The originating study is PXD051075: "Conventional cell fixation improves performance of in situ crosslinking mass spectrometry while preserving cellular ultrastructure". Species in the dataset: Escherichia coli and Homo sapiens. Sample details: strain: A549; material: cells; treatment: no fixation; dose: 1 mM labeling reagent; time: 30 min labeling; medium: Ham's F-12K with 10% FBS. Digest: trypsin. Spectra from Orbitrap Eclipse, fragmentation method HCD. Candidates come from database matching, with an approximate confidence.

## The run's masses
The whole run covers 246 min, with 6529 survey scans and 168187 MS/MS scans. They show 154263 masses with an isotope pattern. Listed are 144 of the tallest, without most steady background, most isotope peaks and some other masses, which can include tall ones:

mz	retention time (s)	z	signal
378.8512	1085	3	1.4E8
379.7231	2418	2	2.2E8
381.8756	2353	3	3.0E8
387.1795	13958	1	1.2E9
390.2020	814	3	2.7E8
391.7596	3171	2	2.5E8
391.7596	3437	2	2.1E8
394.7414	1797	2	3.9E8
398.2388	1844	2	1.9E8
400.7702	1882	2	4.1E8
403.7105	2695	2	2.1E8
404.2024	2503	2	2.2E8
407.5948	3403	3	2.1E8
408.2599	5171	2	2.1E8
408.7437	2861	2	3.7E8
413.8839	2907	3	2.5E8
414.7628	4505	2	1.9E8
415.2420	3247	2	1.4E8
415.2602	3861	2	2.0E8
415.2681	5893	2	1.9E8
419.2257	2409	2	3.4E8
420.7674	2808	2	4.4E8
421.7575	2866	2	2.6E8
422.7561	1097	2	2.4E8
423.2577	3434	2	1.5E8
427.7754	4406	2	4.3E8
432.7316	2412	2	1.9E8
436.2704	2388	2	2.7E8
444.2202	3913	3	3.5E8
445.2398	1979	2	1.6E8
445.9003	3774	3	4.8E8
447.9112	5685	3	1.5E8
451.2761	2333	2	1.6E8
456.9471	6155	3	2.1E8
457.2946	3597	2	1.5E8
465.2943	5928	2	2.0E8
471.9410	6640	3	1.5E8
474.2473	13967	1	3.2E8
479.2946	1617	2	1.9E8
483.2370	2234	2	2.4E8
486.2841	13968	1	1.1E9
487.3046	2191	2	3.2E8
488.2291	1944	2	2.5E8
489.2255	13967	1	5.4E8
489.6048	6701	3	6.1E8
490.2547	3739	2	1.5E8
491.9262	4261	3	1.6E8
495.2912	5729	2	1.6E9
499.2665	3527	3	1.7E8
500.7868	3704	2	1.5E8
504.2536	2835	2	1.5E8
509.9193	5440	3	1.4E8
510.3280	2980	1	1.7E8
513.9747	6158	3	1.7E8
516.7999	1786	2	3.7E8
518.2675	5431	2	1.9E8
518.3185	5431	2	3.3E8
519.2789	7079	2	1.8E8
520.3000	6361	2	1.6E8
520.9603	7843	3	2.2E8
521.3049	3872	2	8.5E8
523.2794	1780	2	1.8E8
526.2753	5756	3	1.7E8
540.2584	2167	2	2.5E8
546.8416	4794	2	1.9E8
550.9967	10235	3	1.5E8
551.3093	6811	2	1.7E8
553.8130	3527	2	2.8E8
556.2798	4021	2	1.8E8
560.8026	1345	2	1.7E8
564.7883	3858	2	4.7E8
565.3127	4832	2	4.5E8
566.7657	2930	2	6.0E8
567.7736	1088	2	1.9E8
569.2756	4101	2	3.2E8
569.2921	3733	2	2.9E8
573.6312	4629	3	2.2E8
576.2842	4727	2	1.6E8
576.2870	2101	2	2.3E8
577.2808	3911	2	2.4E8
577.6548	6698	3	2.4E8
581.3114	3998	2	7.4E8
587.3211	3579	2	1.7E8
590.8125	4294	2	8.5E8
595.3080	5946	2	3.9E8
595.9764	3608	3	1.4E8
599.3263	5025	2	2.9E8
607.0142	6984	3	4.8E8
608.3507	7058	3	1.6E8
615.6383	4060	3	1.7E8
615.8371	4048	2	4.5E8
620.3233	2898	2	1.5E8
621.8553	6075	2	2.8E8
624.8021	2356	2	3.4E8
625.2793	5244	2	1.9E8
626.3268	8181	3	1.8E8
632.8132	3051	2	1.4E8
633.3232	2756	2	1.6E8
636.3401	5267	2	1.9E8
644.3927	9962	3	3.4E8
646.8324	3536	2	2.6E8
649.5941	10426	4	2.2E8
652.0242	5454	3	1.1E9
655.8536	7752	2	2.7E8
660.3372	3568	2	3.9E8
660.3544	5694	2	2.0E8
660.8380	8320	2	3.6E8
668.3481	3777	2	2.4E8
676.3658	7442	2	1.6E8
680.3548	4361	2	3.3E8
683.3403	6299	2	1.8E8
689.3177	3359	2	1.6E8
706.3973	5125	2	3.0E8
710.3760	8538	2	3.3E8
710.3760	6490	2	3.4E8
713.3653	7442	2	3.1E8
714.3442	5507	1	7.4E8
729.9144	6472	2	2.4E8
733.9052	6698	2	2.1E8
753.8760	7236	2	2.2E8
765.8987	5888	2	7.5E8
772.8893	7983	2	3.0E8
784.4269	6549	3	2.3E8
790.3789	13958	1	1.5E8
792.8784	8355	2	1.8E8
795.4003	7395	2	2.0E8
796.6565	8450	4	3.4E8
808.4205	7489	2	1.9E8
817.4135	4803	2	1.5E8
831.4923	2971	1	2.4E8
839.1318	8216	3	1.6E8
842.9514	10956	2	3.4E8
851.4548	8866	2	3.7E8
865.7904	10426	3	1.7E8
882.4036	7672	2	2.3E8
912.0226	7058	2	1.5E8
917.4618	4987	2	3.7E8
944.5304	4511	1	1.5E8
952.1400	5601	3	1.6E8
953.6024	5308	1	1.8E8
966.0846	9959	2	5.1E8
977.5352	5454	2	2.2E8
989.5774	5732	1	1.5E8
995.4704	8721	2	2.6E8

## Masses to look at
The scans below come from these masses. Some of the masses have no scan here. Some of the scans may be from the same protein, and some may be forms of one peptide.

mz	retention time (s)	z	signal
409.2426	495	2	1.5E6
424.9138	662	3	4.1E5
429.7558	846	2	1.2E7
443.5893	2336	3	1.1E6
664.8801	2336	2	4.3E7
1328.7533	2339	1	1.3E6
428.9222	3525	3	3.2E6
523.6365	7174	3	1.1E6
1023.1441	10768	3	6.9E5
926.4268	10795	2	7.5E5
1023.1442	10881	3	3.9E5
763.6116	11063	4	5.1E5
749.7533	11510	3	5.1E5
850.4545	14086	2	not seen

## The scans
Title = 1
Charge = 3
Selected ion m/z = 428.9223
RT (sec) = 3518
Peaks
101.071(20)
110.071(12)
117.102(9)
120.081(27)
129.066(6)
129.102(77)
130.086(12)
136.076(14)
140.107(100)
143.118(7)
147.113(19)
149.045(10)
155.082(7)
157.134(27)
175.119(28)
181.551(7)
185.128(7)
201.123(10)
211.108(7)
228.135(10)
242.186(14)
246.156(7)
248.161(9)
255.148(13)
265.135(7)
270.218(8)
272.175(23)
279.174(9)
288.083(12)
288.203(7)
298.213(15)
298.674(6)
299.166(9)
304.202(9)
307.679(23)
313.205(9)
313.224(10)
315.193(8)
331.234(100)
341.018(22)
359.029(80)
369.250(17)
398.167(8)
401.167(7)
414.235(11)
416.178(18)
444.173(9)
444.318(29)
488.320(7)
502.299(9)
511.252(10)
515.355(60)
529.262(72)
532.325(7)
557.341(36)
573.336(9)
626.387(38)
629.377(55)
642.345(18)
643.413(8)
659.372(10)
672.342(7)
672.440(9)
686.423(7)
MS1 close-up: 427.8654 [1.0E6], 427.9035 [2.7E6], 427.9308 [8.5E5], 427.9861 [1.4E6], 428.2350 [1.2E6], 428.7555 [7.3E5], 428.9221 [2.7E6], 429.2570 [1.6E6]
Peptide: ELGGTALQVAVVK (good, 90%)
Protein: Zinc finger protein 335 (ZNF335, Q9H4Z2)
Matched peaks:
m/z 147.113: y1
m/z 515.355: y5
m/z 643.413: y6
m/z 529.262: b6
m/z 642.345: b7
m/z 129.102: y1-H2O
m/z 130.086: y1-NH3
m/z 626.387: y6-NH3
m/z 511.252: b6-H2O
m/z 101.071: imm(Q)

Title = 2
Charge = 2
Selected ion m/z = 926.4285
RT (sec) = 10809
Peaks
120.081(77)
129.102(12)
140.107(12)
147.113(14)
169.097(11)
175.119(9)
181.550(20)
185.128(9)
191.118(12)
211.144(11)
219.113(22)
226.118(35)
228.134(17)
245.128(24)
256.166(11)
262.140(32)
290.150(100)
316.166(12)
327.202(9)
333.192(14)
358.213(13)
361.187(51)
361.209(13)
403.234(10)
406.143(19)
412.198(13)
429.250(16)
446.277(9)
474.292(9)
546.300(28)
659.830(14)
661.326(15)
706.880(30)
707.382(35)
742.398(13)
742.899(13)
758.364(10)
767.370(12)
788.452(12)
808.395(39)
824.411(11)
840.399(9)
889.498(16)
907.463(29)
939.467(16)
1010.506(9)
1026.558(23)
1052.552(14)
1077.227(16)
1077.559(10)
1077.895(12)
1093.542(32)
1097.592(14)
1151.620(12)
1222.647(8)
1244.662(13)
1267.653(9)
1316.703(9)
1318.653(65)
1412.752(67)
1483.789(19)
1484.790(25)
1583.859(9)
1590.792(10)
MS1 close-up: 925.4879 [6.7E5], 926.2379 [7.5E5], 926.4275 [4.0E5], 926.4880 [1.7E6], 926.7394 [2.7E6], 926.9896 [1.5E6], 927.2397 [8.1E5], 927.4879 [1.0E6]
Peptide: C[+39.9949]YVQPQWVFDSVNAR (fair, 70%)
Protein: Pescadillo homolog (PES1, O00541), if the peptide is right
Matched peaks:
m/z 175.119: y1
m/z 546.300: y5
m/z 661.326: y6
m/z 808.395: y7
m/z 907.463: y8
m/z 1093.542: y9
m/z 1318.653: y11
m/z 659.830: y11++
m/z 406.143: b3
m/z 412.198: PQW internal
m/z 120.081: imm(F)

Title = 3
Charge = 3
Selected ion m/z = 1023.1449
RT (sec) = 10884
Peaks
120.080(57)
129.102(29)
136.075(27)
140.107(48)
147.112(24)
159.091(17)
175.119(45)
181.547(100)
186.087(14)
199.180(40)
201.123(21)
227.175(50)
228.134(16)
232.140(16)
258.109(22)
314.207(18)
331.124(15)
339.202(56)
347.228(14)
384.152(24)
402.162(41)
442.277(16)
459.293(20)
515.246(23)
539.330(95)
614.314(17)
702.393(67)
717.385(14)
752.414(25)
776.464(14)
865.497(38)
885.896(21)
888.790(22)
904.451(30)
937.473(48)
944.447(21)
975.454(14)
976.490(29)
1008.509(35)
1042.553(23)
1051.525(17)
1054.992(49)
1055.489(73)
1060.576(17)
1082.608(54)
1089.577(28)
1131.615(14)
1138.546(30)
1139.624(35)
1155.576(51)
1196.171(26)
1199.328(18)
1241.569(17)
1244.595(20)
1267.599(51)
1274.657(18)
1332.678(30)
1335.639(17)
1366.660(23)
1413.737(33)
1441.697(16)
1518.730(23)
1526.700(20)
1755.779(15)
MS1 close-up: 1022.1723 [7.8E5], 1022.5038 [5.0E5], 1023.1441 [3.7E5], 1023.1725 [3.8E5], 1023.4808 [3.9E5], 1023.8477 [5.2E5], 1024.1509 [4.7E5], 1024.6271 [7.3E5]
Peptide: SGDAAIVDMVPGK[+56.0262]PM[+15.9949]C[+57.0215]VESFSDYPPLGR (good, 85%)
Protein: Elongation factor 1-alpha 1 (EEF1A1, P68104) (or a close relative)
Matched peaks:
m/z 175.119: y1
m/z 232.140: y2
m/z 442.277: y4
m/z 539.330: y5
m/z 702.393: y6
m/z 904.451: y8
m/z 1051.525: y9
m/z 1138.546: y10
m/z 1267.599: y11
m/z 1366.660: y12
m/z 1526.700: y13
m/z 885.896: y15++
m/z 1054.992: y18++
m/z 331.124: b4
m/z 402.162: b5
m/z 515.246: b6
m/z 614.314: b7
m/z 384.152: b5-H2O
m/z 258.109: DAA internal
m/z 339.202: PGK[+56.0262] internal
m/z 120.080: imm(F)
m/z 136.075: imm(Y)
m/z 1055.489: y18++ M+1

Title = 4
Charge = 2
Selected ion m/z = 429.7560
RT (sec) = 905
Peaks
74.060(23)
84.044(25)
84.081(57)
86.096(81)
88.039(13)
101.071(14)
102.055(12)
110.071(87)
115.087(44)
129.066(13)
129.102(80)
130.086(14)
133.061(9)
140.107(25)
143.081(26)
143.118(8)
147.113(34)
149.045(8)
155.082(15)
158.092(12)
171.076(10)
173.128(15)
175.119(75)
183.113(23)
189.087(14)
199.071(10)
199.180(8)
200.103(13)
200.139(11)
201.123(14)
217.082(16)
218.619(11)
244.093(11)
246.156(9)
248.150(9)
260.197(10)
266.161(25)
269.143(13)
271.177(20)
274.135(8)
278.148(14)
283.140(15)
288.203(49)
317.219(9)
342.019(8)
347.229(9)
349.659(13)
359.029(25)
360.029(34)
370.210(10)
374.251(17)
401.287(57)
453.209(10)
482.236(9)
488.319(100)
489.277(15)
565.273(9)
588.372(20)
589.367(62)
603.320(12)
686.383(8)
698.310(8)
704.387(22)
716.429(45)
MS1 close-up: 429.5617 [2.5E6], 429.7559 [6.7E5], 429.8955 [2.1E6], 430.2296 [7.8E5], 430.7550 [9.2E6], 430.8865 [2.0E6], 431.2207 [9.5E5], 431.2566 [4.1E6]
Peptide: AAGAGK[+56.0262]VTK (tentative, 40%)
Protein: Elongation factor 1-alpha 1 (EEF1A1, P68104) (or a close relative), if the peptide is right
Matched peaks:
m/z 147.113: y1
m/z 347.229: y3
m/z 588.372: y5
m/z 716.429: y7
m/z 143.081: b2
m/z 200.103: b3
m/z 129.102: y1-H2O
m/z 130.086: y1-NH3
m/z 115.087: a2
m/z 74.060: imm(T)
m/z 84.081: imm(K-NH3)

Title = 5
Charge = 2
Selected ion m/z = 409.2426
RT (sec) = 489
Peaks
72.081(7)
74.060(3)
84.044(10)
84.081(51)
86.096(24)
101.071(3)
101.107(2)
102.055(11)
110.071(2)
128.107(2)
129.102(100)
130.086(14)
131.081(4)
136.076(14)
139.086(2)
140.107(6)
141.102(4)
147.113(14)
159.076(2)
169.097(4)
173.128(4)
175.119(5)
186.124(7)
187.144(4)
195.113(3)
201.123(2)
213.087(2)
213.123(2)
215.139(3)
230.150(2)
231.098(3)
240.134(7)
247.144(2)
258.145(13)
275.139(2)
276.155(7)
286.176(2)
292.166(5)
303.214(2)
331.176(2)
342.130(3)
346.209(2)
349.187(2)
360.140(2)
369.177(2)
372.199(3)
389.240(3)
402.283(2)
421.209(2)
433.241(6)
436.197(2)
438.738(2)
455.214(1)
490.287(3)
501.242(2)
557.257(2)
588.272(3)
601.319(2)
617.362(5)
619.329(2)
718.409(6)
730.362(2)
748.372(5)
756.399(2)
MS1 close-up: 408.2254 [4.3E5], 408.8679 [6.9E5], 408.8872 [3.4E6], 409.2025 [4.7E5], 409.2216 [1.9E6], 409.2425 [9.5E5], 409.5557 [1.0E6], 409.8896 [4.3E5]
Peptide: VTK[+56.0262]SAQK (good, 90%)
Protein: Elongation factor 1-alpha 1 (EEF1A1, P68104) (or a close relative)
Matched peaks:
m/z 147.113: y1
m/z 346.209: y3
m/z 433.241: y4
m/z 617.362: y5
m/z 718.409: y6
m/z 201.123: b2
m/z 129.102: y1-H2O
m/z 130.086: y1-NH3
m/z 258.145: y2-NH3
m/z 173.128: a2
m/z 72.081: imm(V)
m/z 74.060: imm(T)
m/z 84.044: imm(Q-NH3)
m/z 84.081: imm(K-NH3)
m/z 101.071: imm(Q)
m/z 101.107: imm(K)

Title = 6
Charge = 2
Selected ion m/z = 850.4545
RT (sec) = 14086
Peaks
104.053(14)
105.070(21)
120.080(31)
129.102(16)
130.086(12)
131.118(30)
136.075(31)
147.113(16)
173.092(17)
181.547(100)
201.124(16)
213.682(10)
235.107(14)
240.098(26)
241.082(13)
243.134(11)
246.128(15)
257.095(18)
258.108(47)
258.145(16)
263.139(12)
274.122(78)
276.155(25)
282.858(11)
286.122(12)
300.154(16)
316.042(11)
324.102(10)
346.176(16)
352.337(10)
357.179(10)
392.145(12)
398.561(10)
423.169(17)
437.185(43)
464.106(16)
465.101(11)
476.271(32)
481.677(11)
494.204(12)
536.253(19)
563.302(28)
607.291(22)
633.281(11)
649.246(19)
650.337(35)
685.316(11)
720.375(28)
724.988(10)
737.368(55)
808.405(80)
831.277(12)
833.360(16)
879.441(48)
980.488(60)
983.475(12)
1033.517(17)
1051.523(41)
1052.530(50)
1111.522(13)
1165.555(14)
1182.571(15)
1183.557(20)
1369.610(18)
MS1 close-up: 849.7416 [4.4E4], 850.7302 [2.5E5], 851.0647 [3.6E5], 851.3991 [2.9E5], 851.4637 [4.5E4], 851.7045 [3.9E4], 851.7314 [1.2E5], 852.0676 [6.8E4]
Peptide: not identified
Part of the spectrum fits: LC[+57.0215]YVALDFEQEMATAASSSSLEK, 3+, precursor 850.73. Ions: y1 147.113, b2 274.122, y2 276.155, b3 437.185, y4 476.271, b4 536.253, y5 563.302, b5 607.291, y6 650.337, b6 720.375, y7 737.368, y8 808.405, y9 879.441, y10 980.488, y11 1051.523, y12 1182.571

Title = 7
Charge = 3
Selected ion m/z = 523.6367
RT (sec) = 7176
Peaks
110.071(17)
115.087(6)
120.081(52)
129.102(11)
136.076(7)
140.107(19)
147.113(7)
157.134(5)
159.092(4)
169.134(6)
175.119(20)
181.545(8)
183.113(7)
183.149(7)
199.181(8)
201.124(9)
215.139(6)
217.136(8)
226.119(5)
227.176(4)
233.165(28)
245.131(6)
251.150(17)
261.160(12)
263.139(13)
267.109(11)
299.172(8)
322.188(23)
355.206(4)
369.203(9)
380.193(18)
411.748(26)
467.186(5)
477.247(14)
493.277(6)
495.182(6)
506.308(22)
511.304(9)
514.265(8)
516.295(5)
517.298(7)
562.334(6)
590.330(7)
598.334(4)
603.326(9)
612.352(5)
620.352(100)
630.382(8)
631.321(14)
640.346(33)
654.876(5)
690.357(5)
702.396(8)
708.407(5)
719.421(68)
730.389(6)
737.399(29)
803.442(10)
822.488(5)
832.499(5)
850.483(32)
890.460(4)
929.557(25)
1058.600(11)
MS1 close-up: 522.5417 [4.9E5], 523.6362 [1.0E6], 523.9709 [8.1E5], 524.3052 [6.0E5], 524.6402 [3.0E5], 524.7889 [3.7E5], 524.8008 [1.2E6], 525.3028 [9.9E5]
Peptide: FLLHEPIVNK[+56.0262]FR (good, 90%)
Protein: Pescadillo homolog (PES1, O00541)
Matched peaks:
m/z 175.119: y1
m/z 322.188: y2
m/z 506.308: y3
m/z 620.352: y4
m/z 719.421: y5
m/z 832.499: y6
m/z 929.557: y7
m/z 1058.600: y8
m/z 598.334: y9++
m/z 654.876: y10++
m/z 261.160: b2
m/z 511.304: b4
m/z 640.346: b5
m/z 737.399: b6
m/z 369.203: b6++
m/z 850.483: b7
m/z 603.326: y4-NH3
m/z 702.396: y5-NH3
m/z 233.165: a2
m/z 612.352: a5
m/z 822.488: a7
m/z 199.181: LL-CO internal
m/z 227.176: LL internal
m/z 251.150: LH internal
m/z 267.109: HE internal
m/z 299.172: NK[+56.0262] internal
m/z 380.193: LHE internal
m/z 477.247: LHEP internal
m/z 493.277: LLHE internal
m/z 110.071: imm(H)
m/z 120.081: imm(F)

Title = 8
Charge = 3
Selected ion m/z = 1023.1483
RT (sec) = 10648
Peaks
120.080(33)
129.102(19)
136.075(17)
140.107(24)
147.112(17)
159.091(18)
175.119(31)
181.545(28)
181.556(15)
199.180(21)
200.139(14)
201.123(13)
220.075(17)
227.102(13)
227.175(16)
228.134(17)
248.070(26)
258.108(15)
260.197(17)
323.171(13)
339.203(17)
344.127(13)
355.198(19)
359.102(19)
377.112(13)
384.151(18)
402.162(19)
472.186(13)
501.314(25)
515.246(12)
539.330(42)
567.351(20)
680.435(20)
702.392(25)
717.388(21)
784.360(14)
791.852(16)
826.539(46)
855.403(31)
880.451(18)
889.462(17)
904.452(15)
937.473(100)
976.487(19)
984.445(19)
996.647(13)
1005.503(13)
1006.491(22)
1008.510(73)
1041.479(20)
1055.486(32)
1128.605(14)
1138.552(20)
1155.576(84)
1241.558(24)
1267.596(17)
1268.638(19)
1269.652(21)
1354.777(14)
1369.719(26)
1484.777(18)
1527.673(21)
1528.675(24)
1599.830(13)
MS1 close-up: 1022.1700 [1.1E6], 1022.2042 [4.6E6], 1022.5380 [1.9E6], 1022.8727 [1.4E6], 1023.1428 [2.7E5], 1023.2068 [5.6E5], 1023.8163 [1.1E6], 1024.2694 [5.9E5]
Peptide: SGDAAIVDMVPGK[+56.0262]PM[+15.9949]C[+57.0215]VESFSDYPPLGR (speculative, 20%) or SGDAAIVDM[+15.9949]VPGK[+56.0262]PMC[+57.0215]VESFSDYPPLGR (speculative, 20%)
These differ only in where the modification sits.
Protein: Elongation factor 1-alpha 1 (EEF1A1, P68104) (or a close relative), if the peptide is right
Matched peaks for the first candidate:
m/z 175.119: y1
m/z 539.330: y5
m/z 702.392: y6
m/z 904.452: y8
m/z 1138.552: y10
m/z 1267.596: y11
m/z 402.162: b5
m/z 515.246: b6
m/z 384.151: b5-H2O
m/z 120.080: imm(F)
m/z 136.075: imm(Y)

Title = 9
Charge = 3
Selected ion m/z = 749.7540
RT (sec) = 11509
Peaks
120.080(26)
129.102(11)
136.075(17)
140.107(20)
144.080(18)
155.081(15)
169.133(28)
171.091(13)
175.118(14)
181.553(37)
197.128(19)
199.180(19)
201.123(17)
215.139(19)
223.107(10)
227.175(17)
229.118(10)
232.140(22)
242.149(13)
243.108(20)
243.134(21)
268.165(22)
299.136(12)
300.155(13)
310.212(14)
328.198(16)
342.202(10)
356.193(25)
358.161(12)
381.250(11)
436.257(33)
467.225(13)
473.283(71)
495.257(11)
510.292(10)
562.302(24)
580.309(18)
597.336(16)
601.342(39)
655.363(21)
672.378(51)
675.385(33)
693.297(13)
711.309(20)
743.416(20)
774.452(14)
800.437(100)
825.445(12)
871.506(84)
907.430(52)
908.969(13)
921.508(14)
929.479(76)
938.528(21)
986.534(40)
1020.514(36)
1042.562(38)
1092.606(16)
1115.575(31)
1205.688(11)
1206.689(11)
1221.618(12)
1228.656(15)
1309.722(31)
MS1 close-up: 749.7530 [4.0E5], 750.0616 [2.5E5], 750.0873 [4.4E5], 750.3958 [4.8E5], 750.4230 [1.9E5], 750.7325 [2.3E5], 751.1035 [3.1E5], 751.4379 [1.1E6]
Peptide: GANIQLLDLPGIIEGAAQGK[+56.0262]GR (good, 90%)
Protein: Developmentally-regulated GTP-binding protein 2 (DRG2, P55039)
Matched peaks:
m/z 175.118: y1
m/z 232.140: y2
m/z 473.283: y4
m/z 601.342: y5
m/z 672.378: y6
m/z 743.416: y7
m/z 800.437: y8
m/z 929.479: y9
m/z 1042.562: y10
m/z 1309.722: y13
m/z 655.363: y13++
m/z 243.108: b3
m/z 356.193: b4
m/z 597.336: b6
m/z 825.445: b8
m/z 938.528: b9
m/z 1092.606: b11
m/z 1205.688: b12
m/z 467.225: b5-NH3
m/z 580.309: b6-NH3
m/z 921.508: b9-NH3
m/z 328.198: a4
m/z 155.081: PG internal
m/z 199.180: LL-CO internal
m/z 201.123: LD-CO internal
m/z 215.139: IE-CO internal
m/z 227.175: LL internal
m/z 229.118: LD internal
m/z 242.149: IQ internal
m/z 243.134: IE internal
m/z 268.165: LPG internal
m/z 300.155: IEG internal
m/z 342.202: LLD internal
m/z 381.250: LPGI internal
m/z 510.292: PGIIE internal
m/z 1206.689: b12 M+1

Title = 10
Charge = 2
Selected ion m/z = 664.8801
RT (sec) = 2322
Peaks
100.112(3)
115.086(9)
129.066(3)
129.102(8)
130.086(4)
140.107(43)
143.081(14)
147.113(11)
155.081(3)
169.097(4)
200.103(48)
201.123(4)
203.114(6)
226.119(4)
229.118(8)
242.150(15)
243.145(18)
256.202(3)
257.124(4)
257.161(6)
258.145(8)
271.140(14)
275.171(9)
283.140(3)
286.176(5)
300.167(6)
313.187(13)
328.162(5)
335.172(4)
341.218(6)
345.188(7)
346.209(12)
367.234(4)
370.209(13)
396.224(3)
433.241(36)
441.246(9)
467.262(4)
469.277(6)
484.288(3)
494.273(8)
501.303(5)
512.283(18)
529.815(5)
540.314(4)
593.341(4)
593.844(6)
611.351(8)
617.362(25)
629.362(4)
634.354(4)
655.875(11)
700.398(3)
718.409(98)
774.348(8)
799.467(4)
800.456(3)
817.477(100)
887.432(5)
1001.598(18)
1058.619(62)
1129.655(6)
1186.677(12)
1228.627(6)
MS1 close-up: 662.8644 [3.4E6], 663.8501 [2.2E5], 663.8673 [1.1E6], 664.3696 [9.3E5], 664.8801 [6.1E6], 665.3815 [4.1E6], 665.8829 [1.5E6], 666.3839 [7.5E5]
Relative to scan 5, this peptide measures about 511.27 Da heavier. Shared peaks include scan 5's y1, y3, y4, y5 and y6.
Peptide: AAGAGK[+56.0262]VTK[+56.0262]SAQK (good, 90%)
Protein: Elongation factor 1-alpha 1 (EEF1A1, P68104) (or a close relative)
Matched peaks:
m/z 147.113: y1
m/z 275.171: y2
m/z 346.209: y3
m/z 433.241: y4
m/z 617.362: y5
m/z 718.409: y6
m/z 817.477: y7
m/z 1001.598: y8
m/z 501.303: y8++
m/z 1058.619: y9
m/z 529.815: y9++
m/z 1129.655: y10
m/z 1186.677: y11
m/z 593.844: y11++
m/z 629.362: y12++
m/z 143.081: b2
m/z 200.103: b3
m/z 271.140: b4
m/z 328.162: b5
m/z 512.283: b6
m/z 611.351: b7
m/z 129.102: y1-H2O
m/z 130.086: y1-NH3
m/z 257.161: y2-H2O
m/z 258.145: y2-NH3
m/z 700.398: y6-H2O
m/z 799.467: y7-H2O
m/z 800.456: y7-NH3
m/z 494.273: b6-H2O
m/z 593.341: b7-H2O
m/z 115.086: a2
m/z 243.145: a4
m/z 300.167: a5
m/z 484.288: a6
m/z 655.875: precursor-H2O++
m/z 129.066: AG internal
m/z 201.123: VT internal
m/z 242.150: GK[+56.0262] internal
m/z 257.124: AGAG internal
m/z 286.176: TK[+56.0262] internal
m/z 313.187: AGK[+56.0262] internal
m/z 341.218: GK[+56.0262]V internal
m/z 370.209: GAGK[+56.0262] internal

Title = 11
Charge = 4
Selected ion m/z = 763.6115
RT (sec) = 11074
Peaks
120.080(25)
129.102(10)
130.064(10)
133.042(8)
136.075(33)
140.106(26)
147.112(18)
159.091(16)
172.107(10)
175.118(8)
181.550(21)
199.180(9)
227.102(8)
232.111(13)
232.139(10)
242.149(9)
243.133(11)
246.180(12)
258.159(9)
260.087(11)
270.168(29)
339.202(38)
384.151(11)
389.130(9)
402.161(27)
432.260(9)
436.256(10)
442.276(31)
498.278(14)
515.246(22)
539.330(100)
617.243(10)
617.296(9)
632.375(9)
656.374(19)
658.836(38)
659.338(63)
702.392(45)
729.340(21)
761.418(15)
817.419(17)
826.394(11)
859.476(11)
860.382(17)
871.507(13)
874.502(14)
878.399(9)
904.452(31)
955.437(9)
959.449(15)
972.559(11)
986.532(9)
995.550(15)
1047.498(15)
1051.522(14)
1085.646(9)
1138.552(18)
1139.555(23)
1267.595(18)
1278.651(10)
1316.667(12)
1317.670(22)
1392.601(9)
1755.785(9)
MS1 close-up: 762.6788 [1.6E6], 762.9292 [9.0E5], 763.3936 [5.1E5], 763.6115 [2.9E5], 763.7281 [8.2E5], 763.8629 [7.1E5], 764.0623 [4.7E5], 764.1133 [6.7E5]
Against scan 3, this peptide measures about 16.00 Da lighter. Recurring here: scan 3's y2, y4, y5, y6, y8, y9, y10 and y11.
Peptide: SGDAAIVDMVPGK[+56.0262]PMC[+57.0215]VESFSDYPPLGR (good, 90%)
Protein: Elongation factor 1-alpha 1 (EEF1A1, P68104) (or a close relative)
Matched peaks:
m/z 175.118: y1
m/z 232.139: y2
m/z 442.276: y4
m/z 539.330: y5
m/z 270.168: y5++
m/z 702.392: y6
m/z 817.419: y7
m/z 904.452: y8
m/z 1051.522: y9
m/z 1138.552: y10
m/z 1267.595: y11
m/z 260.087: b3
m/z 402.161: b5
m/z 515.246: b6
m/z 729.340: b8
m/z 860.382: b9
m/z 959.449: b10
m/z 384.151: b5-H2O
m/z 242.149: GK[+56.0262] internal
m/z 339.202: PGK[+56.0262] internal
m/z 389.130: PMC[+57.0215] internal
m/z 436.256: PGK[+56.0262]P internal
m/z 617.243: PMC[+57.0215]VE internal
m/z 120.080: imm(F)
m/z 133.042: imm(C(cam))
m/z 136.075: imm(Y)
m/z 1139.555: y10 M+1

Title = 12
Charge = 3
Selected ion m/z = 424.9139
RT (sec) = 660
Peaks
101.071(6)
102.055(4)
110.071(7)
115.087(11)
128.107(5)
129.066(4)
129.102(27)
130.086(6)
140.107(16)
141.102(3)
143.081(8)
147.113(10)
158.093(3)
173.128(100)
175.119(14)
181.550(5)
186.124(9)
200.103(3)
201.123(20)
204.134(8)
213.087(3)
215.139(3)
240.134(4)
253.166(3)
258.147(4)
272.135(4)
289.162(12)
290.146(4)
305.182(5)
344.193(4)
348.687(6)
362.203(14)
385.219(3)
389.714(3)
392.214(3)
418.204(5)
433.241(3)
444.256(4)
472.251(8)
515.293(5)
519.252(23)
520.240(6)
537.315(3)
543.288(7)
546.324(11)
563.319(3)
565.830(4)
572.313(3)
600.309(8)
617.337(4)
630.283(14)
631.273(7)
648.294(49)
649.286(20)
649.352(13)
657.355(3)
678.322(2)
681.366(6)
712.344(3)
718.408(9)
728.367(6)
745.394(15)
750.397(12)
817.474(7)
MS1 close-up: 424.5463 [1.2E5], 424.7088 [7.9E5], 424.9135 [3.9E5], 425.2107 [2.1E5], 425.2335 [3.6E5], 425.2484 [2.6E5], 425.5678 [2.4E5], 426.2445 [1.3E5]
Peptide: AAGAGKVTK[+56.0262]SAQK (tentative, 40%)
Protein: Elongation factor 1-alpha 1 (EEF1A1, P68104) (or a close relative), if the peptide is right
Matched peaks:
m/z 147.113: y1
m/z 433.241: y4
m/z 718.408: y6
m/z 817.474: y7
m/z 537.315: y10++
m/z 565.830: y11++
m/z 143.081: b2
m/z 200.103: b3
m/z 129.102: y1-H2O
m/z 130.086: y1-NH3
m/z 258.147: y2-NH3
m/z 115.087: a2
m/z 101.071: imm(Q)

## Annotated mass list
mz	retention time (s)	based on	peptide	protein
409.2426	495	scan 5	VTK[+56.0262]SAQK	EEF1A1 (or a close relative)
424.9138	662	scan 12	AAGAGKVTK[+56.0262]SAQK (only a guess)	EEF1A1 (or a close relative), if the peptide is right
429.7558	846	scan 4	AAGAGK[+56.0262]VTK (only a guess)	EEF1A1 (or a close relative), if the peptide is right
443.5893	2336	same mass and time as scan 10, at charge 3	AAGAGK[+56.0262]VTK[+56.0262]SAQK	EEF1A1 (or a close relative)
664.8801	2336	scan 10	AAGAGK[+56.0262]VTK[+56.0262]SAQK	EEF1A1 (or a close relative)
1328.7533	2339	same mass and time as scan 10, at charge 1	AAGAGK[+56.0262]VTK[+56.0262]SAQK	EEF1A1 (or a close relative)
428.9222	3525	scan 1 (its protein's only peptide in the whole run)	ELGGTALQVAVVK	ZNF335 (rests on one peptide)
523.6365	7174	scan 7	FLLHEPIVNK[+56.0262]FR	PES1
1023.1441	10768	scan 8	SGDAAIVDMVPGK[+56.0262]PM[+15.9949]C[+57.0215]VESFSDYPPLGR (only a guess)	EEF1A1 (or a close relative), if the peptide is right
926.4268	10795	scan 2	C[+39.9949]YVQPQWVFDSVNAR (uncertain)	PES1, if the peptide is right
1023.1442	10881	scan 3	SGDAAIVDMVPGK[+56.0262]PM[+15.9949]C[+57.0215]VESFSDYPPLGR	EEF1A1 (or a close relative)
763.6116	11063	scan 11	SGDAAIVDMVPGK[+56.0262]PMC[+57.0215]VESFSDYPPLGR	EEF1A1 (or a close relative)
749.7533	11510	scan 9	GANIQLLDLPGIIEGAAQGK[+56.0262]GR	DRG2
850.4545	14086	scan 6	no label	-

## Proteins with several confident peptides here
- Scans 3, 5, 10 and 11: 3 peptides of Elongation factor 1-alpha 1 (EEF1A1, P68104). These scans cover residues 396-423 and 445-457 of its 462 residues. Each could also come from a close relative. Scans 4, 8 and 12 may belong here too.